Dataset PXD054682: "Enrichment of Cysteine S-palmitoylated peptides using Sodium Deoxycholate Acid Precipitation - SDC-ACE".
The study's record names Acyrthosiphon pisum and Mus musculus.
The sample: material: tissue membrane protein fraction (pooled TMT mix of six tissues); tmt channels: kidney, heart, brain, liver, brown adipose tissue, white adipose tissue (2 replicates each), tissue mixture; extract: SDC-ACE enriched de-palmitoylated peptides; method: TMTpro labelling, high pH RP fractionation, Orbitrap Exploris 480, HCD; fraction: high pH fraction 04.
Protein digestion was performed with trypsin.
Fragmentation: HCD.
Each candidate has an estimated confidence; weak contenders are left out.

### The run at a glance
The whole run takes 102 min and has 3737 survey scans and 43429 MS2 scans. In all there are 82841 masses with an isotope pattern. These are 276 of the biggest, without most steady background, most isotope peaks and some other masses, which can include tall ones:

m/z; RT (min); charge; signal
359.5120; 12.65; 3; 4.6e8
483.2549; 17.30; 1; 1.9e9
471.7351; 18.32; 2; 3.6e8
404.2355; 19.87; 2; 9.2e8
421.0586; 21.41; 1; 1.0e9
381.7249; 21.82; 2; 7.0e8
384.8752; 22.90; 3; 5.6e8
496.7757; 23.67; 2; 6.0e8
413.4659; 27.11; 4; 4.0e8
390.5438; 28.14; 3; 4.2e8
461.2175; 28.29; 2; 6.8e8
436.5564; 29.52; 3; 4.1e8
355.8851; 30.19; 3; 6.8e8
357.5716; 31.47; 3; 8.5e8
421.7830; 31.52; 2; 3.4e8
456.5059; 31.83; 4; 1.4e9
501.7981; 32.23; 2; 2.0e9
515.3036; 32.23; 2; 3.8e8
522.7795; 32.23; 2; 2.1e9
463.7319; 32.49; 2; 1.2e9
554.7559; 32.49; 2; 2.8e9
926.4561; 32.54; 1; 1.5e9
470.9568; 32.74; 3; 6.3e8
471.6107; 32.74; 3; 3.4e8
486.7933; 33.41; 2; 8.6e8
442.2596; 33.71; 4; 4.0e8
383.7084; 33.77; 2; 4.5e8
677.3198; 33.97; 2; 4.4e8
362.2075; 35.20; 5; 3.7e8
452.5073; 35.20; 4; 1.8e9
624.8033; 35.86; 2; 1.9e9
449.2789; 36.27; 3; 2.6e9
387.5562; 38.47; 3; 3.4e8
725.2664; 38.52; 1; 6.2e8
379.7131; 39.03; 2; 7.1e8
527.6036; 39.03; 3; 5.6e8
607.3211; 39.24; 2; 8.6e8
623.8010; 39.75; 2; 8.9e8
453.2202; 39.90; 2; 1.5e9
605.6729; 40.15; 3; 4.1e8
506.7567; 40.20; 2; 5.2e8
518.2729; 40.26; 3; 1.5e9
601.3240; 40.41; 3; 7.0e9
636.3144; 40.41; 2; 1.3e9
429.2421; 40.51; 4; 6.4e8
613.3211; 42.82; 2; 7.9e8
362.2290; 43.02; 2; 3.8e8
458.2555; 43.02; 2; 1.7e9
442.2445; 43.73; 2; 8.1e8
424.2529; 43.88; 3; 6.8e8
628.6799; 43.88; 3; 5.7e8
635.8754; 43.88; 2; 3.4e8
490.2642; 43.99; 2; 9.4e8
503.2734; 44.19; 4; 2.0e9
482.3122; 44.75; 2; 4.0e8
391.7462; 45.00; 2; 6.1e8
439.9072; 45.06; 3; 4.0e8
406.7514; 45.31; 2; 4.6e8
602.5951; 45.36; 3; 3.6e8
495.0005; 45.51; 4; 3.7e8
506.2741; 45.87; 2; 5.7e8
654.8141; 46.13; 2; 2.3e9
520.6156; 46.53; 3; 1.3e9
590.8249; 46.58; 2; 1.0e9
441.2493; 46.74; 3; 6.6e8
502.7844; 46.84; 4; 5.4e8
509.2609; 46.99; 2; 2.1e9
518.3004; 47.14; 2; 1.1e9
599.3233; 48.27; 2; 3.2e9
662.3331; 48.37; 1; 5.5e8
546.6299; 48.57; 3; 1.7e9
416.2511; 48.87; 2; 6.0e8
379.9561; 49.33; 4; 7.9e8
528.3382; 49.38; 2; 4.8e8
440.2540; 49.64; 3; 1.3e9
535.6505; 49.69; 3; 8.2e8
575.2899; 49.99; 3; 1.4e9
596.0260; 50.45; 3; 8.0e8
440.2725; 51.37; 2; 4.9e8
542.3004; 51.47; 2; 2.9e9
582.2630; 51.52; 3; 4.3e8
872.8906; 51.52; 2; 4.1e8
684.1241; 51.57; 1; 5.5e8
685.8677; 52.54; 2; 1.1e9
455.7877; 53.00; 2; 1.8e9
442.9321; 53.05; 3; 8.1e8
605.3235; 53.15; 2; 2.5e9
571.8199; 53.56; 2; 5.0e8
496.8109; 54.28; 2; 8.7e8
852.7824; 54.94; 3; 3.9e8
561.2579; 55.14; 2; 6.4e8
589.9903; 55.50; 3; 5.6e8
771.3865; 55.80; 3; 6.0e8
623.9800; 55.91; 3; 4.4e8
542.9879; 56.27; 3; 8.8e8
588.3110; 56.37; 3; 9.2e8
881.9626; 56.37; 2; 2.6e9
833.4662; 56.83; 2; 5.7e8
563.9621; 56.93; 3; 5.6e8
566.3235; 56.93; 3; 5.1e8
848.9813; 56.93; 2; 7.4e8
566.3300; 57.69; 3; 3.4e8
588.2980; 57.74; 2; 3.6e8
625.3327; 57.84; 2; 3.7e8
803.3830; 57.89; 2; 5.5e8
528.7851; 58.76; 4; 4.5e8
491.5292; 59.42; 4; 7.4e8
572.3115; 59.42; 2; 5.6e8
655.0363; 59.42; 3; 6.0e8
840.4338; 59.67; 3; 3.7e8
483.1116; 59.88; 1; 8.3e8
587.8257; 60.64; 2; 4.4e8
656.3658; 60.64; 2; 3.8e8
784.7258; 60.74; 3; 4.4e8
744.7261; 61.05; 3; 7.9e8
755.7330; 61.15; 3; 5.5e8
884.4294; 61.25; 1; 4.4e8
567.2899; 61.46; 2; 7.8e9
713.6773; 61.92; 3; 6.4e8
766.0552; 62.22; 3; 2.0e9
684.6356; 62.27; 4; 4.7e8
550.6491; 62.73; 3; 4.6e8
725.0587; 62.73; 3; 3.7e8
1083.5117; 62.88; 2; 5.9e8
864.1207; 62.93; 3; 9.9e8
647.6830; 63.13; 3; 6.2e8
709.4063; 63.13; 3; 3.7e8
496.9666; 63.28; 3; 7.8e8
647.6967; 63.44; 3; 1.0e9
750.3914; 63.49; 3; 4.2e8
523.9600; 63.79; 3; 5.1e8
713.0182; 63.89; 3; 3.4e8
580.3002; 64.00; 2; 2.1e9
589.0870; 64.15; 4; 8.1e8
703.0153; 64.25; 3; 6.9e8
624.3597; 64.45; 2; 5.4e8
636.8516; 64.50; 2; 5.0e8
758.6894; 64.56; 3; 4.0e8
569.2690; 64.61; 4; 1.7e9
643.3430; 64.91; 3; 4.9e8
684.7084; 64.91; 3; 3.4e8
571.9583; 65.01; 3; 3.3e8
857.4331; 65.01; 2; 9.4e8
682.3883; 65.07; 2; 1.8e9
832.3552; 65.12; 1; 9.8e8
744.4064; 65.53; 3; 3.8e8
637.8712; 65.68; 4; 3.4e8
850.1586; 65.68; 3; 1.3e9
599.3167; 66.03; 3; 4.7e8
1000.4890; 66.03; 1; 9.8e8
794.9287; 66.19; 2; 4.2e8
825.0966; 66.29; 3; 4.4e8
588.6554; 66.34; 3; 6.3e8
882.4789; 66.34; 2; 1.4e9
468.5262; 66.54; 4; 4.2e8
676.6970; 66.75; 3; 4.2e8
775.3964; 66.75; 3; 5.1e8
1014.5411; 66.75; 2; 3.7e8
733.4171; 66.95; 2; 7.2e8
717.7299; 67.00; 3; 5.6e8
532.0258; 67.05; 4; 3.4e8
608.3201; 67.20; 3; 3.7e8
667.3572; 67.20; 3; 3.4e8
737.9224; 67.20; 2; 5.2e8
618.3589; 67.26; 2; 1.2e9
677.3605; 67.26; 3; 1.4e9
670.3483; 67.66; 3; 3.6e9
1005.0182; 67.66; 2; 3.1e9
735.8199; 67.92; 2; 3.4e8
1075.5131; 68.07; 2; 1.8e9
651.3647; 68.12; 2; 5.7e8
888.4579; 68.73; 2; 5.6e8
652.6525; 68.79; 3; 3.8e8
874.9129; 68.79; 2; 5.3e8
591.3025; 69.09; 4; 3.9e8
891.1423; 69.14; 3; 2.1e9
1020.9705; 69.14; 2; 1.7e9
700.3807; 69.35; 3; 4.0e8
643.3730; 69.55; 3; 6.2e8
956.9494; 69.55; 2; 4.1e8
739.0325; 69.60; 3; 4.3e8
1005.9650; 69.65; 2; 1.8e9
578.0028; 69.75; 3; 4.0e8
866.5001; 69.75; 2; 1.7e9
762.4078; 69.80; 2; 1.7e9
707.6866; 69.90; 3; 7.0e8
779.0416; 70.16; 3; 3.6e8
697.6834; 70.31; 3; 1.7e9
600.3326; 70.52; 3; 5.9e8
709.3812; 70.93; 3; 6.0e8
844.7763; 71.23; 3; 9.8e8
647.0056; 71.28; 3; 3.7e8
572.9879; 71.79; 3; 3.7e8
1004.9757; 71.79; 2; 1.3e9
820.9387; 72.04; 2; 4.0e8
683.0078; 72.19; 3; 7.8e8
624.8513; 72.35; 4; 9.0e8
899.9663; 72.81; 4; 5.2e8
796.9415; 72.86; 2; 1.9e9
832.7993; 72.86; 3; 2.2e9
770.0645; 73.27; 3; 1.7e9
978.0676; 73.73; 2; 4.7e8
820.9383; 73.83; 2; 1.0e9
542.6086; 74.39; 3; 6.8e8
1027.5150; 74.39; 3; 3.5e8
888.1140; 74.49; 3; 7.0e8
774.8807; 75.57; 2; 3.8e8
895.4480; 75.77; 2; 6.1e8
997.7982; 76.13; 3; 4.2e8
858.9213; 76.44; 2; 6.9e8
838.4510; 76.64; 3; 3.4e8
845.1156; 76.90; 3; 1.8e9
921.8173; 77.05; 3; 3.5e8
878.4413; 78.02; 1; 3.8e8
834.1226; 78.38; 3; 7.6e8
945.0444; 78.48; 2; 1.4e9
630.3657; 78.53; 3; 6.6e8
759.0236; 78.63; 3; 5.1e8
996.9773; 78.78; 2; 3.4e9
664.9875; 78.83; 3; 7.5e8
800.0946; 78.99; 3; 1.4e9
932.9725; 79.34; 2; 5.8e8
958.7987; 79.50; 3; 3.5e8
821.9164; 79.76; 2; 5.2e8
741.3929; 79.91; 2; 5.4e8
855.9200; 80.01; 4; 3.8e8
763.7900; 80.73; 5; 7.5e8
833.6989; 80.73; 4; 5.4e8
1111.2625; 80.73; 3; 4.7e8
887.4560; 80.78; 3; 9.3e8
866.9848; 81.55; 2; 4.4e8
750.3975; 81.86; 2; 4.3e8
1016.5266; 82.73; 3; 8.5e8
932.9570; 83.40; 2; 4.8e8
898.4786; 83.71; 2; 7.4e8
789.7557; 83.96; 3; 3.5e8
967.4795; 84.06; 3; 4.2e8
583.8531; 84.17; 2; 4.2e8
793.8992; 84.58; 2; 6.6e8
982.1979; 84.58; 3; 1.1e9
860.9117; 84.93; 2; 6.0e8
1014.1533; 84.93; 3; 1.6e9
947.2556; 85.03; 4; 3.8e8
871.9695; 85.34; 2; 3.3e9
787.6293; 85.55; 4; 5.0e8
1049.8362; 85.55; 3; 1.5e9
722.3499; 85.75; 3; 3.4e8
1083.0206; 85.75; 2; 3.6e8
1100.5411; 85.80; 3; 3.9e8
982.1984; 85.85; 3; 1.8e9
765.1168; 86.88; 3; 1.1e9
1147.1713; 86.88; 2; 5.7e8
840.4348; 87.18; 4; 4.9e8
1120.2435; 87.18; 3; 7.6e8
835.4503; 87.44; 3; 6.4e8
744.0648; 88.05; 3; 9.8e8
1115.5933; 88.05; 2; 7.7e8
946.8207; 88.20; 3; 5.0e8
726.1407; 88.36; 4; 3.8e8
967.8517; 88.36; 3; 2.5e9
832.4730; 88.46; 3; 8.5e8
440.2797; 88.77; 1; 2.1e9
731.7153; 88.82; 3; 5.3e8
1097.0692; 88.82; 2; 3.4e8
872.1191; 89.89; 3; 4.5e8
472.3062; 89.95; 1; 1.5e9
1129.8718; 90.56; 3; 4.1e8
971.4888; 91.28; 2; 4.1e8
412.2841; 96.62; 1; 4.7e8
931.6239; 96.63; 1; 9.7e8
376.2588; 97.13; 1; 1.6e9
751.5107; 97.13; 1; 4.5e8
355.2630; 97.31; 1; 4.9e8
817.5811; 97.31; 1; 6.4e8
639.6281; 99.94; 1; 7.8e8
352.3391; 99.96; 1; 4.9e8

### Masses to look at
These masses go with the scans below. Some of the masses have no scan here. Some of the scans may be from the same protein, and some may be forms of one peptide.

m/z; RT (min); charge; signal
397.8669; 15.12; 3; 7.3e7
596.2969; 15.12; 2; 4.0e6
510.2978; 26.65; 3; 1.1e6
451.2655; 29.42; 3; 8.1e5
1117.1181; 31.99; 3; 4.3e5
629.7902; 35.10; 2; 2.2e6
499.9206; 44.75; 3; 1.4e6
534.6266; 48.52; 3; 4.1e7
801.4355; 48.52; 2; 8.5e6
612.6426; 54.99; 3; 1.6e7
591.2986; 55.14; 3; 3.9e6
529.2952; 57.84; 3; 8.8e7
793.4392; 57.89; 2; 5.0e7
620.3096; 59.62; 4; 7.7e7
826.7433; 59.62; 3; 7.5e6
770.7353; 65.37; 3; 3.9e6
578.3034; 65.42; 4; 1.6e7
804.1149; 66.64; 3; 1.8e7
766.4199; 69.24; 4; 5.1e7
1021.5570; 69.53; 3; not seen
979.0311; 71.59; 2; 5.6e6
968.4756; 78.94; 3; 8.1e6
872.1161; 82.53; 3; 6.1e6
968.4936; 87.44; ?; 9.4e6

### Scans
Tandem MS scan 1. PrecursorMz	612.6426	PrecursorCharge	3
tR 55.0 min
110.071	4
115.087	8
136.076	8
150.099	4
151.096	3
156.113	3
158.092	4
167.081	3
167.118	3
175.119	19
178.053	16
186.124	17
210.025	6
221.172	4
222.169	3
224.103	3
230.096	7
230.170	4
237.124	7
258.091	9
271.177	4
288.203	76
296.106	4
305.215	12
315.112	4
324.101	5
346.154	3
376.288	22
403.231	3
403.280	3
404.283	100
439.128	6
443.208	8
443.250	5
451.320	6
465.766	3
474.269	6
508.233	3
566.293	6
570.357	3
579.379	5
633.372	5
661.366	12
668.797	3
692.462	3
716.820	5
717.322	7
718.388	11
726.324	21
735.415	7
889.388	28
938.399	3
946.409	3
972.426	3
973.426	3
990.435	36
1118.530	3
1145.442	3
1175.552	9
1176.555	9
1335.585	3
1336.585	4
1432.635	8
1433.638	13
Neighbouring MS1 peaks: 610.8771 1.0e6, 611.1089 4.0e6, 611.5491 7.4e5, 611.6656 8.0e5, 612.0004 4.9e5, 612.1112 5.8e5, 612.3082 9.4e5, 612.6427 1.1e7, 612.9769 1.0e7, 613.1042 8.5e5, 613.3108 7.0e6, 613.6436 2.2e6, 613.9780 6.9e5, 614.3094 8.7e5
Candidate: VPC[Carbamidomethyl]GK[TMTpro]TYC[Carbamidomethyl]YDLR
Est. probability: 99%
Fragment matches: 136.076 [imm Y], 158.092 [y1-NH3], 175.119 [y1], 271.177 [y2-NH3], 288.203 [y2], 305.215 [intact tag], 315.112 [internal-PC[Carbamidomethyl]G], 403.231 [y3], 439.128 [internal-C[Carbamidomethyl]YD], 474.269 [b6^2+], 566.293 [y4], 726.324 [y5], 889.388 [y6], 972.426 [y7-H2O], 973.426 [y7-H2O isotope], 990.435 [y7]

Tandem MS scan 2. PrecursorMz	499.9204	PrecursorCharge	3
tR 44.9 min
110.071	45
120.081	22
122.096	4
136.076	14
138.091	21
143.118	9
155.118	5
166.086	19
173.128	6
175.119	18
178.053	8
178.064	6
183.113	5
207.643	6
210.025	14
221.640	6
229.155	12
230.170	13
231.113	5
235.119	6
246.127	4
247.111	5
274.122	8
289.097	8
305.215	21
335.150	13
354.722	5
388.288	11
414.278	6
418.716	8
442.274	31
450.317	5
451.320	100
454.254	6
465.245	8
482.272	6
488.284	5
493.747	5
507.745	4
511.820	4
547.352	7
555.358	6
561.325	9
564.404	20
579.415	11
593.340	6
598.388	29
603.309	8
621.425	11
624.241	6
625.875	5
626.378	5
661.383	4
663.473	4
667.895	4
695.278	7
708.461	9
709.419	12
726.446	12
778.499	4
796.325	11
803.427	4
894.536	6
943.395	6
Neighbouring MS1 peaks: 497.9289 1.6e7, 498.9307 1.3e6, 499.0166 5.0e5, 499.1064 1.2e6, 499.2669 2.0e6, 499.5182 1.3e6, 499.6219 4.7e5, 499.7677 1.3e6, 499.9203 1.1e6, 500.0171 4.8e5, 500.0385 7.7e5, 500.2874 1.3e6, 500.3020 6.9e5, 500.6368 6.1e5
Candidate: [TMTpro]-HIFTASSDC[Carbamidomethyl]R
Est. probability: 99%
Fragment matches: 110.071 [imm H], 120.081 [imm F], 175.119 [y1], 221.640 [b1^2+], 305.215 [intact tag], 335.150 [y2], 414.278 [a1], 442.274 [b1], 555.358 [b2], 624.241 [y5], 695.278 [y6], 796.325 [y7], 943.395 [y8]

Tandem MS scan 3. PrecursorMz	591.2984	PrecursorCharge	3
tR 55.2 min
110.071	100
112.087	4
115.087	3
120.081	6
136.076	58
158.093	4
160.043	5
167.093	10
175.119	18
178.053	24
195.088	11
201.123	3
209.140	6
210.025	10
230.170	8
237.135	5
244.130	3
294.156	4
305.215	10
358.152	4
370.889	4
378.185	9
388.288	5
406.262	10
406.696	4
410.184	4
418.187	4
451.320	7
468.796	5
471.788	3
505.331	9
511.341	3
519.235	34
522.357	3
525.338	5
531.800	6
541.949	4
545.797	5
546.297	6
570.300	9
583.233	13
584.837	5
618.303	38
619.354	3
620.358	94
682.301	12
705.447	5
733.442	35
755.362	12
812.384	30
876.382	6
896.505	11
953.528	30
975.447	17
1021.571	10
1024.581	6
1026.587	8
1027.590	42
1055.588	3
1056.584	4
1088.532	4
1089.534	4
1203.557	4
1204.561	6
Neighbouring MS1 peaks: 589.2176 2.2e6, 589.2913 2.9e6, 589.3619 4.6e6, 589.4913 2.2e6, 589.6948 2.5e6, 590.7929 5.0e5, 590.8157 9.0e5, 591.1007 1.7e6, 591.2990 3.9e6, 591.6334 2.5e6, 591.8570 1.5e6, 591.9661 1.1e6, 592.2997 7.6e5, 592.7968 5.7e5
Candidate: [TMTpro]-TVDIYGHVTC[Carbamidomethyl]M[Oxidation]R
Est. probability: 99%
Fragment matches: 110.071 [imm H], 112.087 [imm R-NH3], 136.076 [imm Y], 158.093 [y1-NH3], 167.093 [internal-GH-CO], 175.119 [y1], 195.088 [internal-GH], 201.123 [internal-VT], 209.140 [internal-HV-CO], 237.135 [internal-HV], 294.156 [internal-GHV], 305.215 [intact tag], 358.152 [internal-YGH], 378.185 [y6-CH4SO^2+], 406.262 [b1], 410.184 [y6^2+], 418.187 [y3-CH4SO], 505.331 [b2], 519.235 [y4-CH4SO], 545.797 [b7^2+], 546.297 [b7^2+ isotope], 583.233 [y4], 618.303 [y5-CH4SO], 620.358 [b3], 682.301 [y5], 705.447 [a4], 733.442 [b4], 755.362 [y6-CH4SO], 812.384 [y7-CH4SO], 876.382 [y7], 896.505 [b5], 953.528 [b6], 975.447 [y8-CH4SO], 1088.532 [y9-CH4SO], 1089.534 [y9-CH4SO isotope], 1203.557 [y10-CH4SO], 1204.561 [y10-CH4SO isotope]

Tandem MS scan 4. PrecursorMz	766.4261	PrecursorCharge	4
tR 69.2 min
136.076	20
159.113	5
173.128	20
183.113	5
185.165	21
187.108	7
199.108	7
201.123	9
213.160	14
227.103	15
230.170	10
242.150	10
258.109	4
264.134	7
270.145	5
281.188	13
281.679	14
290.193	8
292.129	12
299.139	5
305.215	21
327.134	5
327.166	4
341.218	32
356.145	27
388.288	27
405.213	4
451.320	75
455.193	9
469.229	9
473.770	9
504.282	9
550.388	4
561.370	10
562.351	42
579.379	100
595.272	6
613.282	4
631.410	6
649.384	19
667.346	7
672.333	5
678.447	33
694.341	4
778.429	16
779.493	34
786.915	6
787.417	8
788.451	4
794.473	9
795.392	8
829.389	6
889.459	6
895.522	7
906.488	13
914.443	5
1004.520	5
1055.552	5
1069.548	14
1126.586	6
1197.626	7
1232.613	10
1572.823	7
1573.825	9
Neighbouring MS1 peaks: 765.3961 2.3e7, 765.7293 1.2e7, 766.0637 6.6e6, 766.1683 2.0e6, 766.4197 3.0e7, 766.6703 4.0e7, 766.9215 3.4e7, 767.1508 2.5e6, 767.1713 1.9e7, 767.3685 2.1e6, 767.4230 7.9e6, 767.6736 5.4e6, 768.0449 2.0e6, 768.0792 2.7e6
Candidate: VLQYYQESEK[TMTpro]PEELGSVTVQK[TMTpro]
Est. probability: 90%
Fragment matches: 136.076 [imm Y], 159.113 [internal-SV-CO], 173.128 [internal-VT-CO], 183.113 [internal-VT-H2O], 185.165 [a2], 187.108 [internal-SV], 199.108 [internal-PE-CO], 201.123 [internal-VT], 213.160 [b2], 227.103 [internal-PE], 242.150 [internal-LQ], 258.109 [internal-QE], 264.134 [internal-QY-CO], 281.679 [y2-NH3^2+], 290.193 [y2^2+], 292.129 [internal-QY], 299.139 [internal-YY-CO], 305.215 [intact tag], 327.134 [internal-YY], 341.218 [b3], 356.145 [internal-PEE], 405.213 [internal-LQY], 451.320 [y1], 455.193 [internal-QYY], 469.229 [internal-PEEL], 504.282 [b4], 561.370 [y2-H2O], 562.351 [y2-NH3], 579.379 [y2], 613.282 [internal-PEELGS], 649.384 [internal-SEK[TMTpro]], 667.346 [b5], 678.447 [y3], 778.429 [internal-ESEK[TMTpro]], 779.493 [y4], 786.915 [b10^2+], 787.417 [b10^2+ isotope], 788.451 [internal-EK[TMTpro]PE], 1572.823 [b10], 1573.825 [b10 isotope]

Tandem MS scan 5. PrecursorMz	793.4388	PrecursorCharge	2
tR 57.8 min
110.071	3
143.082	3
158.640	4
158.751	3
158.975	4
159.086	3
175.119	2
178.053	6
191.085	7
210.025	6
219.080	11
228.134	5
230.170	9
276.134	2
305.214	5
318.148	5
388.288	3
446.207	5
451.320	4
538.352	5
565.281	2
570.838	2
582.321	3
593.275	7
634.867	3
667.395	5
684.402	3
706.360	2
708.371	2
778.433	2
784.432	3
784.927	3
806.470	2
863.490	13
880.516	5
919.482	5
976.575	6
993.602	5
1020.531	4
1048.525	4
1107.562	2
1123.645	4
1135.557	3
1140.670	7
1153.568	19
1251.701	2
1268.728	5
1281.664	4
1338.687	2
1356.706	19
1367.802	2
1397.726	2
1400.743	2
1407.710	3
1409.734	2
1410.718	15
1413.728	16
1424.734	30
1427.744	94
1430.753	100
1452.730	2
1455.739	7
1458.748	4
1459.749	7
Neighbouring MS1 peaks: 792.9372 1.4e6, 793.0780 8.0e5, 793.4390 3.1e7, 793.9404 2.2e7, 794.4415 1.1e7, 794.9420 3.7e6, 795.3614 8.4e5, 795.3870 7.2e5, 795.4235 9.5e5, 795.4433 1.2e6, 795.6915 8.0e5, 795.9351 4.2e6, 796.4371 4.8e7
Candidate: SMVQFIGRESK[TMTpro]
Est. probability: 99%
Fragment matches: 191.085 [a2], 219.080 [b2], 305.214 [intact tag], 318.148 [b3], 446.207 [b4], 451.320 [y1], 538.352 [y2], 565.281 [a5], 570.838 [y7^2+], 593.275 [b5], 634.867 [y8^2+], 667.395 [y3], 684.402 [y9^2+], 706.360 [b6], 784.432 [prec-H2O^2+], 784.927 [prec-NH3^2+], 806.470 [y4-NH3], 863.490 [y5-NH3], 880.516 [y5], 919.482 [b8], 976.575 [y6-NH3], 993.602 [y6], 1020.531 [a9], 1048.525 [b9], 1107.562 [a10], 1123.645 [y7-NH3], 1135.557 [b10], 1140.670 [y7], 1251.701 [y8-NH3], 1268.728 [y8], 1367.802 [y9]

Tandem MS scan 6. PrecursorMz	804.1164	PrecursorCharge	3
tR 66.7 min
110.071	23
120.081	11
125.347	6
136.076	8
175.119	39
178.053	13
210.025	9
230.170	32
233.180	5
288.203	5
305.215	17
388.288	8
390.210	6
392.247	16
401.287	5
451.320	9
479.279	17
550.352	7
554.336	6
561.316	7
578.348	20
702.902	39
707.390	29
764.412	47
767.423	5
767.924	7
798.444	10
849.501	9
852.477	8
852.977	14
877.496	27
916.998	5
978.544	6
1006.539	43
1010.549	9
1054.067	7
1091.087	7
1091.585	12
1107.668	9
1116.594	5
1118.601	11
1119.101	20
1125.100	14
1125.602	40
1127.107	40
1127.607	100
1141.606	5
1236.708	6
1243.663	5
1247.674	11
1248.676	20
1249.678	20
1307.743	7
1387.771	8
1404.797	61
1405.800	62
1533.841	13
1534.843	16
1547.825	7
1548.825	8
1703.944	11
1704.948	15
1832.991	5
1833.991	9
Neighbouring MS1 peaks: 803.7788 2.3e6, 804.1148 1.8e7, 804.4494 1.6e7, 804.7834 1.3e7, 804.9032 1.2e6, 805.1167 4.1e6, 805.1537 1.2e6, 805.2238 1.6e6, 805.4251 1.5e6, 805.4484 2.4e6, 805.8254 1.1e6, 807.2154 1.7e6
Candidate: [TMTpro]-SSVEGLEPAENK[TMTpro]C[Carbamidomethyl]LLR
Est. probability: 99%
Fragment matches: 175.119 [y1], 288.203 [y2], 305.215 [intact tag], 392.247 [b1], 401.287 [y3], 479.279 [b2], 550.352 [a3], 554.336 [y6^2+], 561.316 [y4], 578.348 [b3], 702.902 [y9^2+], 707.390 [b4], 764.412 [b5], 767.423 [y10^2+], 767.924 [y10^2+ isotope], 798.444 [prec-NH3^3+], 849.501 [a6], 852.477 [y12^2+], 852.977 [y12^2+ isotope], 877.496 [b6], 916.998 [y13^2+], 978.544 [a7], 1006.539 [b7], 1107.668 [y6], 1118.601 [b15^2+], 1119.101 [b15^2+ isotope], 1236.708 [y7], 1307.743 [y8], 1387.771 [y9-NH3], 1404.797 [y9], 1405.800 [y9 isotope], 1533.841 [y10], 1534.843 [y10 isotope], 1703.944 [y12], 1704.948 [y12 isotope], 1832.991 [y13], 1833.991 [y13 isotope]

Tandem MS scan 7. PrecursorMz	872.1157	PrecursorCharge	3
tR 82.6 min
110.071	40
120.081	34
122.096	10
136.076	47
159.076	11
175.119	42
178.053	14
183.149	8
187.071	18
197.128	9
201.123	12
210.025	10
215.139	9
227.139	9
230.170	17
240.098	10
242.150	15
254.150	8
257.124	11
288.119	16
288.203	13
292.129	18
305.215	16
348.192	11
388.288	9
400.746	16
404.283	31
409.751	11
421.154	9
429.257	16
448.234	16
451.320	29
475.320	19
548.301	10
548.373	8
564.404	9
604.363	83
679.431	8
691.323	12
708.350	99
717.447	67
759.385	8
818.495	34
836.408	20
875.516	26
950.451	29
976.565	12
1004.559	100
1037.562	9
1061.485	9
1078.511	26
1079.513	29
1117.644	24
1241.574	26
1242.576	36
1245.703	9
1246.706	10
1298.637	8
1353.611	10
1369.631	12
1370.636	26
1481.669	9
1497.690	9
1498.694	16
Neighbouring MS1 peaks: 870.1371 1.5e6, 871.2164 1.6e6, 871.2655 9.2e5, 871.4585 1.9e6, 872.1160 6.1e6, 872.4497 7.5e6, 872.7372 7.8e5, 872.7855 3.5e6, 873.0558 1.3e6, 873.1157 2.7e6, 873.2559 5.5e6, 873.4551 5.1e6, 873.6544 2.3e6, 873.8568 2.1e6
Candidate: [TMTpro]-VAEITGEIQQYQNQPYC[Carbamidomethyl]LR
Est. probability: 99%
Fragment matches: 136.076 [imm Y], 159.076 [internal-TG], 175.119 [y1], 187.071 [internal-GE], 197.128 [internal-IT-H2O], 215.139 [internal-IT], 242.150 [internal-IQ], 257.124 [internal-QQ], 288.119 [internal-TGE], 288.203 [y2], 292.129 [internal-QY], 305.215 [intact tag], 404.283 [b1], 421.154 [internal-PYC[Carbamidomethyl]], 448.234 [y3], 475.320 [b2], 604.363 [b3], 691.323 [y5-NH3], 708.350 [y5], 717.447 [b4], 818.495 [b5], 836.408 [y6], 875.516 [b6], 950.451 [y7], 976.565 [a7], 1004.559 [b7], 1061.485 [y8-NH3], 1078.511 [y8], 1079.513 [y8 isotope], 1117.644 [b8], 1241.574 [y9], 1242.576 [y9 isotope], 1245.703 [b9], 1246.706 [b9 isotope], 1369.631 [y10], 1497.690 [y11], 1498.694 [y11 isotope]

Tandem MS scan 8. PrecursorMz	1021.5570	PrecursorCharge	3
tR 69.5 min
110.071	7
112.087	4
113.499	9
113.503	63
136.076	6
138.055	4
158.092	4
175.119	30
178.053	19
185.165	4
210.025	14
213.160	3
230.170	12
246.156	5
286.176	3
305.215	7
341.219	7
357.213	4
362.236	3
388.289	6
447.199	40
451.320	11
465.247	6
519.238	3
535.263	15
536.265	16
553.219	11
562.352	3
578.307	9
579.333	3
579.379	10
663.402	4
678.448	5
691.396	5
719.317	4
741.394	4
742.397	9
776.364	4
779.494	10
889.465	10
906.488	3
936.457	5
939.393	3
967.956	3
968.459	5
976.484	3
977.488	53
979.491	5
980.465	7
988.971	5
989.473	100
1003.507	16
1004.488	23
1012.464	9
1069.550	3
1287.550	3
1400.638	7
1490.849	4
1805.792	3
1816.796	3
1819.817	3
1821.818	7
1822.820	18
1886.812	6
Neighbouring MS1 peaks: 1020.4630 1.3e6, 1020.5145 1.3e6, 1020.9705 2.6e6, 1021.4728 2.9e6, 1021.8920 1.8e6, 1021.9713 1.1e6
The same neutral mass as scan 4, at another charge and at about the same time. Recurring here: that scan's b2, b3, y1, y2, y3 and y4.
Candidate: VLQYYQESEK[TMTpro]PEELGSVTVQK[TMTpro]
Est. probability: 90%
Fragment matches: 136.076 [imm Y], 185.165 [a2], 213.160 [b2], 305.215 [intact tag], 341.219 [b3], 451.320 [y1], 562.352 [y2-NH3], 579.379 [y2], 678.448 [y3], 779.494 [y4], 1490.849 [y11]

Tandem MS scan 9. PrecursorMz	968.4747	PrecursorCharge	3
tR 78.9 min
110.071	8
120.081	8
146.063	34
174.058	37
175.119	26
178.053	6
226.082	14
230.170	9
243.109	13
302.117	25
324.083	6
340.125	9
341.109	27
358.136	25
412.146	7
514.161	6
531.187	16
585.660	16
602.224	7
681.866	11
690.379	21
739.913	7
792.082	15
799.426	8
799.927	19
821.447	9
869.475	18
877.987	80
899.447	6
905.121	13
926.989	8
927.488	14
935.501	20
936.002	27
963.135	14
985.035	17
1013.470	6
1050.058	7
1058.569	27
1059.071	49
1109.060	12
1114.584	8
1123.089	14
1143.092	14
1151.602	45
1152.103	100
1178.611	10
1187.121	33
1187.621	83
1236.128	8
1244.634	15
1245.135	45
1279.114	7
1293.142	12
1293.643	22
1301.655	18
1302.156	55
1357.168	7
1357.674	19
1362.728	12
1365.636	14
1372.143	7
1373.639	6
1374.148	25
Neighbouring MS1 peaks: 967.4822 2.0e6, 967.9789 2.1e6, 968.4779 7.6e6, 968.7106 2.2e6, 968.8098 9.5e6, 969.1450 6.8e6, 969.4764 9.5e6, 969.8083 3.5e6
Candidate: [Acetyl]-MQNDAGEFVDLYVPRK[TMTpro]C[Carbamidomethyl]SASNR
Est. probability: 99%
Fragment matches: 120.081 [imm F], 146.063 [a1], 174.058 [b1], 175.119 [y1], 243.109 [internal-QN], 302.117 [b2], 358.136 [internal-QND], 514.161 [b4-NH3], 531.187 [b4], 602.224 [b5], 681.866 [y9-NH3^2+], 690.379 [y9^2+], 739.913 [y10^2+], 821.447 [y11^2+], 869.475 [y12-NH3^2+], 877.987 [y12^2+], 926.989 [y13-NH3^2+], 927.488 [y13-NH3^2+ isotope], 935.501 [y13^2+], 936.002 [y13^2+ isotope], 985.035 [y14^2+], 1050.058 [y15-NH3^2+], 1058.569 [y15^2+], 1059.071 [y15^2+ isotope], 1114.584 [y16-NH3^2+], 1123.089 [y16^2+], 1143.092 [y17-NH3^2+], 1151.602 [y17^2+], 1152.103 [y17^2+ isotope], 1178.611 [y18-NH3^2+], 1187.121 [y18^2+], 1187.621 [y18^2+ isotope], 1236.128 [y19-NH3^2+], 1244.634 [y19^2+], 1293.142 [y20-NH3^2+], 1293.643 [y20-NH3^2+ isotope], 1301.655 [y20^2+], 1357.168 [y21-NH3^2+], 1357.674 [y21-NH3^2+ isotope], 1362.728 [y9-NH3]

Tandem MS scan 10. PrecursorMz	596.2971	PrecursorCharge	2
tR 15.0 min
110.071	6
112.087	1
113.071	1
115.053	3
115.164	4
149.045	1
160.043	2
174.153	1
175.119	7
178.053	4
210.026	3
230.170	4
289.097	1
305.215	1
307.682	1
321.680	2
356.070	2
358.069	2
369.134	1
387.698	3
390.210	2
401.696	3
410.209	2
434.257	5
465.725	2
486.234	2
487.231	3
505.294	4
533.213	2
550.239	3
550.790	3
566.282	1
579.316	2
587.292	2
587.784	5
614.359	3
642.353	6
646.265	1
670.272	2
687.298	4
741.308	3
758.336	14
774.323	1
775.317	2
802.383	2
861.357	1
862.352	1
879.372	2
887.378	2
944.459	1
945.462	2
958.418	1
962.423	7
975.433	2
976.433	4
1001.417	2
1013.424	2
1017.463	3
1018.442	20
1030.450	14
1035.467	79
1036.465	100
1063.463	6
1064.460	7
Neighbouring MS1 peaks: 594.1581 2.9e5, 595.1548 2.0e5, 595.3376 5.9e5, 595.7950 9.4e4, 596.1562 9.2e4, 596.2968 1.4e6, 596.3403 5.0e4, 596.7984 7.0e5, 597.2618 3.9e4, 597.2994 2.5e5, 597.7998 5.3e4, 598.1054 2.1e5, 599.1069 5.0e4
Candidate: [TMTpro]-EAHC[Carbamidomethyl]QSR
Est. probability: 99%
Fragment matches: 110.071 [imm H], 112.087 [imm R-NH3], 175.119 [y1], 305.215 [intact tag], 390.210 [y3], 401.696 [b4^2+], 434.257 [b1], 465.725 [b5^2+], 505.294 [b2], 533.213 [y4-NH3], 550.239 [y4], 587.292 [prec-H2O^2+], 587.784 [prec-NH3^2+], 614.359 [a3], 642.353 [b3], 670.272 [y5-NH3], 687.298 [y5], 741.308 [y6-NH3], 758.336 [y6], 802.383 [b4]

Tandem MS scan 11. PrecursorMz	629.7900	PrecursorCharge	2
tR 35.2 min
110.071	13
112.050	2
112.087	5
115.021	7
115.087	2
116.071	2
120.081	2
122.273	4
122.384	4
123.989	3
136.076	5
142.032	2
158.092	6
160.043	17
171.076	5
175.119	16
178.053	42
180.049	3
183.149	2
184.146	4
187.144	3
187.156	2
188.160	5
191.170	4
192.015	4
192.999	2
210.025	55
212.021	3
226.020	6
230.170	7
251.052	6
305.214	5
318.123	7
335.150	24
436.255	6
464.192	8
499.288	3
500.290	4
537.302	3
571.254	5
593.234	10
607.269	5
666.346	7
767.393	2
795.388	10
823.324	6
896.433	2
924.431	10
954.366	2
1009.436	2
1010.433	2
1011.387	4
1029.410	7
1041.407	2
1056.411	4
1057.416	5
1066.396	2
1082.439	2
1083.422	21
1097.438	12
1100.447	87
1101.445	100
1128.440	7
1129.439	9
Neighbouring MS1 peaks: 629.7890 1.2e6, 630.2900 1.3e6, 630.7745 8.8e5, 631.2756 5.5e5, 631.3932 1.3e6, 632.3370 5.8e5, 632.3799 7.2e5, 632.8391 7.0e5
Candidate: [TMTpro]-MTEEEC[Carbamidomethyl]R
Est. probability: 99%
Fragment matches: 112.087 [imm R-NH3], 158.092 [y1-NH3], 175.119 [y1], 305.214 [intact tag], 318.123 [y2-NH3], 335.150 [y2], 436.255 [b1], 464.192 [y3], 537.302 [b2], 593.234 [y4], 666.346 [b3], 767.393 [a4], 795.388 [b4], 823.324 [y6], 896.433 [a5], 924.431 [b5]

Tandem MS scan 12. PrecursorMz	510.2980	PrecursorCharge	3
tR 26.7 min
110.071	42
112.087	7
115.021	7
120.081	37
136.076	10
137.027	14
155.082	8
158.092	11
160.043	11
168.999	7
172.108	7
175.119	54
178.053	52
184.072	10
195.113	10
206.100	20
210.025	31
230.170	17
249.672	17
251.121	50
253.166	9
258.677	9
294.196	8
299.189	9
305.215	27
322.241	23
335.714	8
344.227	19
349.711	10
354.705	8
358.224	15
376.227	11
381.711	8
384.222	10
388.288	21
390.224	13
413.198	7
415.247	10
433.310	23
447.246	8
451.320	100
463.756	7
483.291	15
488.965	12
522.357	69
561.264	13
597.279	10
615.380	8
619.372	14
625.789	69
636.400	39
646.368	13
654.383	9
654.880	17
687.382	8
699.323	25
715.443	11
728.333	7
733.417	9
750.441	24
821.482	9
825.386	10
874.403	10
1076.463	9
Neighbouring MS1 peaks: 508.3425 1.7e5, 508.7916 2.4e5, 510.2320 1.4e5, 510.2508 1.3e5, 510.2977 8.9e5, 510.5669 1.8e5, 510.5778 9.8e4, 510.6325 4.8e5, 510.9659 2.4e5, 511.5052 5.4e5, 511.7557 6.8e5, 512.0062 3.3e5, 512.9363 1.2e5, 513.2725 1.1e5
Candidate: unidentified

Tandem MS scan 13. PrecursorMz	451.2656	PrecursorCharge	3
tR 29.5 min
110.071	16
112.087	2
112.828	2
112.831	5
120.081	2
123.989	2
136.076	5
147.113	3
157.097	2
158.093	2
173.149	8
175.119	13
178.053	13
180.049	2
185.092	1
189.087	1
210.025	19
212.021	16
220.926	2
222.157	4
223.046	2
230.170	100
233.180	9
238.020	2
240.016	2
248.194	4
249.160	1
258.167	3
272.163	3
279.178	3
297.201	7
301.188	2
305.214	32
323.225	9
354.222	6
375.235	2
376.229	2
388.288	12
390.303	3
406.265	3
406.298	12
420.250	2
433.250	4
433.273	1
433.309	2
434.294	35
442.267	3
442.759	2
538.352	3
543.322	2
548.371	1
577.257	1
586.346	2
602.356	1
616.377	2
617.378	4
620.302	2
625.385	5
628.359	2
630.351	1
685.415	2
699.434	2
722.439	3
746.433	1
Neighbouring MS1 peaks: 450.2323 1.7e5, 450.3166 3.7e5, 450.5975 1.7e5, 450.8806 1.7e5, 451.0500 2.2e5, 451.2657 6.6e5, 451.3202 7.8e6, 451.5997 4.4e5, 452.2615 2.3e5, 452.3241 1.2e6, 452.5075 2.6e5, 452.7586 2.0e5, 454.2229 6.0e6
Candidate: [TMTpro]-THSPSSK[TMTpro]
Est. probability: 90%
Fragment matches: 110.071 [imm H], 272.163 [b2^2+], 305.214 [intact tag], 406.265 [b1], 433.309 [y1-H2O], 434.294 [y1-NH3], 538.352 [y2], 543.322 [b2], 602.356 [a3], 625.385 [y3], 630.351 [b3], 722.439 [y4]

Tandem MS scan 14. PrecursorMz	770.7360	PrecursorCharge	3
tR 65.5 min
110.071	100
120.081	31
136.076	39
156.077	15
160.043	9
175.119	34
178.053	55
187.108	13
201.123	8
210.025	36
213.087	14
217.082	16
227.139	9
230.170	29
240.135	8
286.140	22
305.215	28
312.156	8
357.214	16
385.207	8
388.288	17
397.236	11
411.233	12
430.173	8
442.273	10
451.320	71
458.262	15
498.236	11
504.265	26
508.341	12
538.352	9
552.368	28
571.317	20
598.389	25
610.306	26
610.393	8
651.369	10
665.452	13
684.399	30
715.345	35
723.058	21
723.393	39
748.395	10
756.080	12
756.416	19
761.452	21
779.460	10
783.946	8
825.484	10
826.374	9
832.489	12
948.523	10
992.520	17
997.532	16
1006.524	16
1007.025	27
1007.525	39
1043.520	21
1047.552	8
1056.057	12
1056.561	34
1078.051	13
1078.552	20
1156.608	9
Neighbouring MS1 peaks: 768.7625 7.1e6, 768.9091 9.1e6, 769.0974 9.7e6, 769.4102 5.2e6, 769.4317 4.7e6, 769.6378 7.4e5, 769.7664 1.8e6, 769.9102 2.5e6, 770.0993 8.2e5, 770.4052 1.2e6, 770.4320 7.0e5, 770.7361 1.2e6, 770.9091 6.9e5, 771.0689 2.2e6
Candidate: [TMTpro]-HELHADPDVC[Carbamidomethyl]AYFK[TMTpro]
Est. probability: 99%
Fragment matches: 110.071 [imm H], 120.081 [imm F], 136.076 [imm Y], 305.215 [intact tag], 312.156 [internal-PDV], 411.233 [b4^2+], 442.273 [b1], 451.320 [y1], 504.265 [b6^2+], 571.317 [b2], 598.389 [y2], 610.306 [b8^2+], 684.399 [b3], 761.452 [y3], 832.489 [y4], 992.520 [y5], 1007.525 [b6]

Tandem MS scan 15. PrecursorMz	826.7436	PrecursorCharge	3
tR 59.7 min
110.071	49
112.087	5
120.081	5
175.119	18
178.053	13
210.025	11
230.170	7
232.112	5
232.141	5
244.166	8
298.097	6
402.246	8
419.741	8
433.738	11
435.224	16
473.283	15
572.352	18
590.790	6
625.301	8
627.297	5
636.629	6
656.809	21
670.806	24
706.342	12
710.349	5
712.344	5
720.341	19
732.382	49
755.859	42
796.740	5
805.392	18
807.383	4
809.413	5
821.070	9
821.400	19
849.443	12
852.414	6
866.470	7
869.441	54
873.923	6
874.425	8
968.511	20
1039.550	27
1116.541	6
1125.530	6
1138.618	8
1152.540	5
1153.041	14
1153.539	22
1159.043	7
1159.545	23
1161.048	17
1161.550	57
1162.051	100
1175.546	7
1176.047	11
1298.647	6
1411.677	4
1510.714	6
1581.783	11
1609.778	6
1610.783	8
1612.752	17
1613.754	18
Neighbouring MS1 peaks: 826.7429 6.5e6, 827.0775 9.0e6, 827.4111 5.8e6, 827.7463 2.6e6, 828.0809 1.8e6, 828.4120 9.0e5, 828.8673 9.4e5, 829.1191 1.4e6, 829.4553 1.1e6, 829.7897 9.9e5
Candidate: [TMTpro]-FREEPGC[Carbamidomethyl]C[Carbamidomethyl]VAVHC[Carbamidomethyl]VAGLGR
Est. probability: 99%
Fragment matches: 110.071 [imm H], 112.087 [imm R-NH3], 120.081 [imm F], 175.119 [y1], 232.141 [y2], 298.097 [internal-HC[Carbamidomethyl]], 402.246 [y4], 433.738 [b4^2+], 435.224 [y8^2+], 473.283 [y5], 572.352 [y6], 590.790 [b7^2+], 670.806 [b8^2+], 720.341 [b9^2+], 732.382 [y7], 755.859 [b10^2+], 805.392 [b11^2+], 821.070 [prec-NH3^3+], 821.400 [prec-NH3^3+ isotope], 849.443 [b4-NH3], 852.414 [y8-NH3], 866.470 [b4], 869.441 [y8], 873.923 [b12^2+], 874.425 [b12^2+ isotope], 968.511 [y9], 1039.550 [y10], 1138.618 [y11], 1298.647 [y12], 1510.714 [b10], 1581.783 [a11], 1609.778 [b11], 1610.783 [b11 isotope], 1612.752 [y15], 1613.754 [y15 isotope]

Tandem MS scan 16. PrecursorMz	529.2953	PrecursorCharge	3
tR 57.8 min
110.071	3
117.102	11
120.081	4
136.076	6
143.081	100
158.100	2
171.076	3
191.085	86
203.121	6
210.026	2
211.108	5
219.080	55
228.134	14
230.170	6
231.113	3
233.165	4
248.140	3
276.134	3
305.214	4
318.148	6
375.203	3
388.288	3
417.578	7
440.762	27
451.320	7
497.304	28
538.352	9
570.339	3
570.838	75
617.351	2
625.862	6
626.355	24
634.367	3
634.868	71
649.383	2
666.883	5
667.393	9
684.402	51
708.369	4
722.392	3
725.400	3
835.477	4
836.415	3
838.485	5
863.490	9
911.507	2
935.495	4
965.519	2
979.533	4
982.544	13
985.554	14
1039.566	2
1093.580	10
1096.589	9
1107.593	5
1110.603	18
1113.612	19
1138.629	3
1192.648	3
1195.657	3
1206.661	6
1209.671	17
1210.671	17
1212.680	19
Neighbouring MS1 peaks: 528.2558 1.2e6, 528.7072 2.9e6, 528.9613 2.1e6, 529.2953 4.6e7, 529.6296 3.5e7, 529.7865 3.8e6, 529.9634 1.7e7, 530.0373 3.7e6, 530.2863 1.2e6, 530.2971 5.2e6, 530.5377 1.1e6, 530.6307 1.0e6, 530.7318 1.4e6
Same neutral mass as scan 5, in a different charge state and at about the same time. The peaks in common include scan 5's b2, b3, y1, y2, y3, y7^2+, y8^2+ and y9^2+.
Candidate: SMVQFIGRESK[TMTpro]
Est. probability: 99%
Fragment matches: 120.081 [imm F], 191.085 [a2], 219.080 [b2], 228.134 [internal-VQ], 248.140 [internal-QF-CO], 276.134 [internal-QF], 305.214 [intact tag], 318.148 [b3], 375.203 [internal-VQF], 440.762 [y5^2+], 451.320 [y1], 497.304 [y6^2+], 538.352 [y2], 570.838 [y7^2+], 625.862 [y8-H2O^2+], 626.355 [y8-NH3^2+], 634.868 [y8^2+], 649.383 [y3-H2O], 667.393 [y3], 684.402 [y9^2+], 863.490 [y5-NH3]

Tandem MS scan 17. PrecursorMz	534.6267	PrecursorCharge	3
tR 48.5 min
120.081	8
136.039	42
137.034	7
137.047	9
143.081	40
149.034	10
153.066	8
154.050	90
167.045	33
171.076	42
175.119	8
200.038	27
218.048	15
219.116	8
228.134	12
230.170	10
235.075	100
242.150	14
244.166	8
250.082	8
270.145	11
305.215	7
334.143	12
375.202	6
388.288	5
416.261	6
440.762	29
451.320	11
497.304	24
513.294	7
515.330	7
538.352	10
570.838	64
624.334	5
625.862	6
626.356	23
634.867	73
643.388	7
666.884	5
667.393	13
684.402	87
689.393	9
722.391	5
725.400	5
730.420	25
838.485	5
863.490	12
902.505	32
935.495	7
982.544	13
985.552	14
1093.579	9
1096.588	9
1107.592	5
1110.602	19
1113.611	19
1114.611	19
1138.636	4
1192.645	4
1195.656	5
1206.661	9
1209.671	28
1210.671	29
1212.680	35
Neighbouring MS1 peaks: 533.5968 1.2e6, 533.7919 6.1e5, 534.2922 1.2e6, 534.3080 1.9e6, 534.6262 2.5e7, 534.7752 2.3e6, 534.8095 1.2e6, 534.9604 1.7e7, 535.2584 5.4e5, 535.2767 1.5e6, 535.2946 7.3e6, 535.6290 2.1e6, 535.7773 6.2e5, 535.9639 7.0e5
Relative to scan 16, this peptide measures about 15.99 Da heavier. Recurring here: scan 16's y1, y2, y3, y5^2+, y6^2+, y7^2+, y8^2+ and y9^2+. Moved by the same mass: scan 16's b2 to 235.075, b3 to 334.143.
Candidate: SM[Oxidation]VQFIGRESK[TMTpro]
Est. probability: 99%
Fragment matches: 120.081 [imm F], 171.076 [b2-CH4SO], 235.075 [b2], 270.145 [b3-CH4SO], 305.215 [intact tag], 334.143 [b3], 375.202 [internal-VQF], 440.762 [y5^2+], 451.320 [y1], 497.304 [y6^2+], 513.294 [prec-CH4SO^3+], 538.352 [y2], 570.838 [y7^2+], 625.862 [y8-H2O^2+], 626.356 [y8-NH3^2+], 634.867 [y8^2+], 667.393 [y3], 684.402 [y9^2+], 863.490 [y5-NH3]

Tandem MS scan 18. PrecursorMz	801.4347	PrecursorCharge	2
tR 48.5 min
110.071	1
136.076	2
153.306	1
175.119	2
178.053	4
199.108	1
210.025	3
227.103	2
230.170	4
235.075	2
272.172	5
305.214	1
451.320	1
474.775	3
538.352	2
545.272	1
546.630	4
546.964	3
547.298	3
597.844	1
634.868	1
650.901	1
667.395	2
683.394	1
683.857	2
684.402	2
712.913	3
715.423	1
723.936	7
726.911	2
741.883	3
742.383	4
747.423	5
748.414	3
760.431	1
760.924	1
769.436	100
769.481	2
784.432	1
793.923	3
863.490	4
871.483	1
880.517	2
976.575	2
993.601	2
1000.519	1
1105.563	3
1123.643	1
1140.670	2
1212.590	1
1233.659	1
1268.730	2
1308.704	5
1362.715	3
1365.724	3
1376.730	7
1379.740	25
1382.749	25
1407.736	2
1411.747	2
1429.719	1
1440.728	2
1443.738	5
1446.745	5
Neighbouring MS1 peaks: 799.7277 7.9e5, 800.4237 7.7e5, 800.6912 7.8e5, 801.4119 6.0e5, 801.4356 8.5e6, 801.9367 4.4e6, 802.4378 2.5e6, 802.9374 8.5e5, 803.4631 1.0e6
Same neutral mass as scan 17, at another charge and at about the same time. Recurring here: that scan's b2, y1, y2, y3, y8^2+ and y9^2+.
Candidate: SM[Oxidation]VQFIGRESK[TMTpro]
Est. probability: 90%
Fragment matches: 235.075 [b2], 305.214 [intact tag], 451.320 [y1], 538.352 [y2], 545.272 [b5-CH4SO], 634.868 [y8^2+], 667.395 [y3], 684.402 [y9^2+], 769.436 [prec-CH4SO^2+], 863.490 [y5-NH3], 871.483 [b8-CH4SO], 880.517 [y5], 976.575 [y6-NH3], 993.601 [y6], 1000.519 [b9-CH4SO], 1123.643 [y7-NH3], 1140.670 [y7], 1268.730 [y8]

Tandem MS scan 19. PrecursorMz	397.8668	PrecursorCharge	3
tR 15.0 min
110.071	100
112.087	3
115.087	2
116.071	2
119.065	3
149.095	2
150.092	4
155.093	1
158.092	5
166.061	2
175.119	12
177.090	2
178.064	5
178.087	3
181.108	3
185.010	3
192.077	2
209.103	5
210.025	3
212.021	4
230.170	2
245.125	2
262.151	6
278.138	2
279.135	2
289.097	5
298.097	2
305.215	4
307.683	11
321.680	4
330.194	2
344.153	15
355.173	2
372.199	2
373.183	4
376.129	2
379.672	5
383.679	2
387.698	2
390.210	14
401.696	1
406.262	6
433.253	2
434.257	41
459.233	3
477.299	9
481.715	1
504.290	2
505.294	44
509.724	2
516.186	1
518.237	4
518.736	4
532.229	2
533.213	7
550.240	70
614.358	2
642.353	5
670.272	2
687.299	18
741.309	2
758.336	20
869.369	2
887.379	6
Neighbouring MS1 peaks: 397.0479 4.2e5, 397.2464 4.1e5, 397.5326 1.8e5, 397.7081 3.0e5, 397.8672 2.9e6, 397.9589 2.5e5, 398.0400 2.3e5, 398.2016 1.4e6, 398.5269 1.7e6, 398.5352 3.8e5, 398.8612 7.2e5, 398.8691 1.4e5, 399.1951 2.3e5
The same neutral mass as scan 10, at another charge and at about the same time. Recurring here: that scan's b2, b3, b4^2+, y1, y3, y4, y5 and y6.
Candidate: [TMTpro]-EAHC[Carbamidomethyl]QSR
Est. probability: 99%
Fragment matches: 110.071 [imm H], 112.087 [imm R-NH3], 158.092 [y1-NH3], 175.119 [y1], 181.108 [internal-AH-CO], 209.103 [internal-AH], 245.125 [y2-NH3], 262.151 [y2], 289.097 [internal-C[Carbamidomethyl]Q], 298.097 [internal-HC[Carbamidomethyl]], 305.215 [intact tag], 321.680 [b3^2+], 344.153 [y5^2+], 372.199 [y3-H2O], 373.183 [y3-NH3], 376.129 [internal-C[Carbamidomethyl]QS], 379.672 [y6^2+], 390.210 [y3], 401.696 [b4^2+], 406.262 [a1], 434.257 [b1], 477.299 [a2], 505.294 [b2], 532.229 [y4-H2O], 533.213 [y4-NH3], 550.240 [y4], 614.358 [a3], 642.353 [b3], 670.272 [y5-NH3], 687.299 [y5], 741.309 [y6-NH3], 758.336 [y6]

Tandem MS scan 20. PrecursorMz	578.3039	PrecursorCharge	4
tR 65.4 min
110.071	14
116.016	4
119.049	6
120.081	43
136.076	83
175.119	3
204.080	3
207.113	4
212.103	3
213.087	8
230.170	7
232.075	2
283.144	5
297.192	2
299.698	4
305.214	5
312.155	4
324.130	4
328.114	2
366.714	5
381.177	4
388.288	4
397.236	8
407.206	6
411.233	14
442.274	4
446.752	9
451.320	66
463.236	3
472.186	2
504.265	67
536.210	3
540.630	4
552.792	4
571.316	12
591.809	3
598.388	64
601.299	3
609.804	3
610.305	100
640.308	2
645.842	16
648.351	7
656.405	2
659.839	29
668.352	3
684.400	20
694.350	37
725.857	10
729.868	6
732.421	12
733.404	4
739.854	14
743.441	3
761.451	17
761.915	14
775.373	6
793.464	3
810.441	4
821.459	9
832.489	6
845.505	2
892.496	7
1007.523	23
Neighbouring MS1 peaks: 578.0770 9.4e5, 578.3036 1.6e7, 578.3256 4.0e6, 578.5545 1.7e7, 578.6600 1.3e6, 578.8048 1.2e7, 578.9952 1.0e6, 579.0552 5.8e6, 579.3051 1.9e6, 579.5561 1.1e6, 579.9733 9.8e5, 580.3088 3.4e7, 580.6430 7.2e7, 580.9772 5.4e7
The same neutral mass as scan 14, in a different charge state and at about the same time. Recurring here: that scan's b4^2+, b6, b6^2+, b8^2+, y1, y2, y3 and y4.
Candidate: [TMTpro]-HELHADPDVC[Carbamidomethyl]AYFK[TMTpro]
Est. probability: 99%
Fragment matches: 110.071 [imm H], 120.081 [imm F], 136.076 [imm Y], 204.080 [internal-C[Carbamidomethyl]A-CO], 213.087 [internal-DP], 232.075 [internal-C[Carbamidomethyl]A], 299.698 [y2^2+], 305.214 [intact tag], 312.155 [internal-PDV], 324.130 [internal-HAD], 328.114 [internal-DPD], 407.206 [b8^3+], 411.233 [b4^2+], 442.274 [b1], 446.752 [b5^2+], 451.320 [y1], 472.186 [internal-PDVC[Carbamidomethyl]], 504.265 [b6^2+], 552.792 [b7^2+], 571.316 [b2], 598.388 [y2], 601.299 [b8-H2O^2+], 610.305 [b8^2+], 656.405 [a3], 659.839 [b9^2+], 684.400 [b3], 739.854 [b10^2+], 743.441 [y3-H2O], 761.451 [y3], 775.373 [b11^2+], 793.464 [a4], 821.459 [b4], 832.489 [y4], 892.496 [b5], 1007.523 [b6]

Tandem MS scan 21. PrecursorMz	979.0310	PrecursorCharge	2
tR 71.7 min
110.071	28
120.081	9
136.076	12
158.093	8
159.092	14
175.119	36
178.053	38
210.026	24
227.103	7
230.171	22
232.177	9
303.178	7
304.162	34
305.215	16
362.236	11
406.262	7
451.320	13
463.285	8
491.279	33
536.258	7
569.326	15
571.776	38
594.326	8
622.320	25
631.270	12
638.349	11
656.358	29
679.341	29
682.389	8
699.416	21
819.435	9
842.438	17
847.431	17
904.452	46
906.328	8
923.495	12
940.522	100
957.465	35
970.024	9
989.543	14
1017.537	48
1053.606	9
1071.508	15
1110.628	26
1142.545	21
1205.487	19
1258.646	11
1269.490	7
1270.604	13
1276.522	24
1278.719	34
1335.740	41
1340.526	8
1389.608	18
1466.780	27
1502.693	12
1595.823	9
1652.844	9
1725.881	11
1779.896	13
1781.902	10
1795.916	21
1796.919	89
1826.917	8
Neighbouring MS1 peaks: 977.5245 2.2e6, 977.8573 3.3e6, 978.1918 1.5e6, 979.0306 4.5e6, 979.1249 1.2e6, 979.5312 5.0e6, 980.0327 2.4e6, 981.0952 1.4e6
Candidate: [TMTpro]-GEMGPAGIP[Oxidation]GAP[Oxidation]GLIGAR
Est. probability: 70%
Not ruled out: none of these (confidence 30%)
Fragment matches: 158.093 [y1-NH3], 175.119 [y1], 303.178 [y3], 305.215 [intact tag], 362.236 [b1], 463.285 [a2], 491.279 [b2], 594.326 [a3], 622.320 [b3], 679.341 [b4], 682.389 [y7-NH3], 699.416 [y7], 819.435 [a6], 847.431 [b6], 904.452 [b7], 923.495 [y10-NH3], 940.522 [y10], 970.024 [prec-H2O^2+], 989.543 [a8], 1017.537 [b8], 1053.606 [y11], 1110.628 [y12], 1258.646 [b11], 1278.719 [y14], 1335.740 [y15], 1466.780 [y16], 1595.823 [y17]

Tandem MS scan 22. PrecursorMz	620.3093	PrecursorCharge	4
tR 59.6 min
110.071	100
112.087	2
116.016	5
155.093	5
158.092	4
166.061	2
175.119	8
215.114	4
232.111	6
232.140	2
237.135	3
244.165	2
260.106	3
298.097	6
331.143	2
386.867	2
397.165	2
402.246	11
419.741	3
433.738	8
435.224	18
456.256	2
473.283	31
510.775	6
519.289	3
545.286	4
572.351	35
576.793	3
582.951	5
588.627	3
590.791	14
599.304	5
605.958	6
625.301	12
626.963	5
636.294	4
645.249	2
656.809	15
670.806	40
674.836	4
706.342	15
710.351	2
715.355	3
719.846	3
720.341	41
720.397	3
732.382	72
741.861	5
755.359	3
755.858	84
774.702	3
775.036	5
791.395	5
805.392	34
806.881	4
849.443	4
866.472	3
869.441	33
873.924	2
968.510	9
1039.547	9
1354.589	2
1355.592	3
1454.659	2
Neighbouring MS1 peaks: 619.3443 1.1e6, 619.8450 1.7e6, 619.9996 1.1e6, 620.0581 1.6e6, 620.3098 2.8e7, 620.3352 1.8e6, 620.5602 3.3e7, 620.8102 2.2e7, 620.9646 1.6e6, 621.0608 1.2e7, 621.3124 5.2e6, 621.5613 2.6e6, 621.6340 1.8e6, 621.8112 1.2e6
Same neutral mass as scan 15, at another charge and at about the same time. Shared peaks include that scan's y4, y5, y6, y7, y8, y8^2+, y9 and y10.
Candidate: [TMTpro]-FREEPGC[Carbamidomethyl]C[Carbamidomethyl]VAVHC[Carbamidomethyl]VAGLGR
Est. probability: 99%
Fragment matches: 110.071 [imm H], 112.087 [imm R-NH3], 158.092 [y1-NH3], 175.119 [y1], 215.114 [y2-NH3], 232.111 [internal-C[Carbamidomethyl]V-CO], 232.140 [y2], 237.135 [internal-VH], 260.106 [internal-C[Carbamidomethyl]V], 298.097 [internal-HC[Carbamidomethyl]], 331.143 [internal-C[Carbamidomethyl]VA], 397.165 [internal-VHC[Carbamidomethyl]], 402.246 [y4], 433.738 [b4^2+], 435.224 [y8^2+], 456.256 [y5-NH3], 473.283 [y5], 510.775 [b6^2+], 572.351 [y6], 582.951 [b12^3+], 590.791 [b7^2+], 636.294 [b13^3+], 645.249 [internal-PGC[Carbamidomethyl]C[Carbamidomethyl]VA], 670.806 [b8^2+], 715.355 [y7-NH3], 720.341 [b9^2+], 720.397 [b3-NH3], 732.382 [y7], 755.858 [b10^2+], 805.392 [b11^2+], 806.881 [y15^2+], 849.443 [b4-NH3], 866.472 [b4], 869.441 [y8], 873.924 [b12^2+], 968.510 [y9], 1039.547 [y10]

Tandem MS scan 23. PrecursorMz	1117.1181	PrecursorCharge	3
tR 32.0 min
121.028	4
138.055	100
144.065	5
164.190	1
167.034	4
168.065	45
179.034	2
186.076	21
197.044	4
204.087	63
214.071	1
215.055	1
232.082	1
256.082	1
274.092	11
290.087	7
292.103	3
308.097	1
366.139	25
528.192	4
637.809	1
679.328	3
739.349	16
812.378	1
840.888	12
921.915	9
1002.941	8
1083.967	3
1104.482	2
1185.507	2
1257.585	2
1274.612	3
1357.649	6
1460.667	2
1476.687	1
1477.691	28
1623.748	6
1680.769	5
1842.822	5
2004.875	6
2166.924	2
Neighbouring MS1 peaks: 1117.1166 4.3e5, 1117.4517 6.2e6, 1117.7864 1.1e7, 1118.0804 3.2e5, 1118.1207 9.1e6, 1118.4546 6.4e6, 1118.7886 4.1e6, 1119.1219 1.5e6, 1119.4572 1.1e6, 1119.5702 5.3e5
Candidate: no reliable match

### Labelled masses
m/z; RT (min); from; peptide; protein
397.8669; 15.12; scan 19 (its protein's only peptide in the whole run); [TMTpro]-EAHC[Carbamidomethyl]QSR; Cacng8 (rests on one peptide)
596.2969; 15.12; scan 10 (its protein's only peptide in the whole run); [TMTpro]-EAHC[Carbamidomethyl]QSR; Cacng8 (rests on one peptide)
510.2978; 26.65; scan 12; unlabelled; -
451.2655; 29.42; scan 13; [TMTpro]-THSPSSK[TMTpro]; Ptprf
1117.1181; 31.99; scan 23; unlabelled; -
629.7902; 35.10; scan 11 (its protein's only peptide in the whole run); [TMTpro]-MTEEEC[Carbamidomethyl]R; Cacna1s (rests on one peptide)
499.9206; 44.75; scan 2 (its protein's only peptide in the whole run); [TMTpro]-HIFTASSDC[Carbamidomethyl]R; Kif21b (rests on one peptide)
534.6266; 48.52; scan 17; SM[Oxidation]VQFIGRESK[TMTpro]; Mtch2
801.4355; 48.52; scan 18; SM[Oxidation]VQFIGRESK[TMTpro]; Mtch2
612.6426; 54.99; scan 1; VPC[Carbamidomethyl]GK[TMTpro]TYC[Carbamidomethyl]YDLR; Mtch2
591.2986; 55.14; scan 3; [TMTpro]-TVDIYGHVTC[Carbamidomethyl]M[Oxidation]R; Ptprf
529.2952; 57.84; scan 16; SMVQFIGRESK[TMTpro]; Mtch2
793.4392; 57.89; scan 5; SMVQFIGRESK[TMTpro]; Mtch2
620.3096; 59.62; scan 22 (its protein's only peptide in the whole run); [TMTpro]-FREEPGC[Carbamidomethyl]C[Carbamidomethyl]VAVHC[Carbamidomethyl]VAGLGR; Ptp4a2 (rests on one peptide)
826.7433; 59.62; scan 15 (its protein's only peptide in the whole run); [TMTpro]-FREEPGC[Carbamidomethyl]C[Carbamidomethyl]VAVHC[Carbamidomethyl]VAGLGR; Ptp4a2 (rests on one peptide)
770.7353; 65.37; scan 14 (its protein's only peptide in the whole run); [TMTpro]-HELHADPDVC[Carbamidomethyl]AYFK[TMTpro]; Tmem87b (rests on one peptide)
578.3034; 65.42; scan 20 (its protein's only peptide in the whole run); [TMTpro]-HELHADPDVC[Carbamidomethyl]AYFK[TMTpro]; Tmem87b (rests on one peptide)
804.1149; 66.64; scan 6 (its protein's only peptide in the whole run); [TMTpro]-SSVEGLEPAENK[TMTpro]C[Carbamidomethyl]LLR; Srp14 (rests on one peptide)
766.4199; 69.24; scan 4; VLQYYQESEK[TMTpro]PEELGSVTVQK[TMTpro]; Mtch2
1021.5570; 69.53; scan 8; VLQYYQESEK[TMTpro]PEELGSVTVQK[TMTpro]; Mtch2
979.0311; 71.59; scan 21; [TMTpro]-GEMGPAGIP[Oxidation]GAP[Oxidation]GLIGAR (uncertain); Col3a1, if the peptide is right
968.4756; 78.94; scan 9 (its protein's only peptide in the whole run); [Acetyl]-MQNDAGEFVDLYVPRK[TMTpro]C[Carbamidomethyl]SASNR; Rps21 (rests on one peptide)
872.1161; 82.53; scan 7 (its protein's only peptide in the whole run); [TMTpro]-VAEITGEIQQYQNQPYC[Carbamidomethyl]LR; Sos1 (or a close relative) (rests on one peptide)
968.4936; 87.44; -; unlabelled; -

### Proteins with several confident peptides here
- Scans 1, 4, 5, 8, 16, 17 and 18: 3 peptides of Mitochondrial carrier homolog 2 (Mtch2, Q791V5). These scans cover residues 91-111, 148-158 and 289-300 of its 303 residues.
- Scans 3 and 13: 2 peptides of Receptor-type tyrosine-protein phosphatase F (Ptprf, A2A8L5). These scans cover residues 1280-1286 and 1564-1575 of its 1898 residues.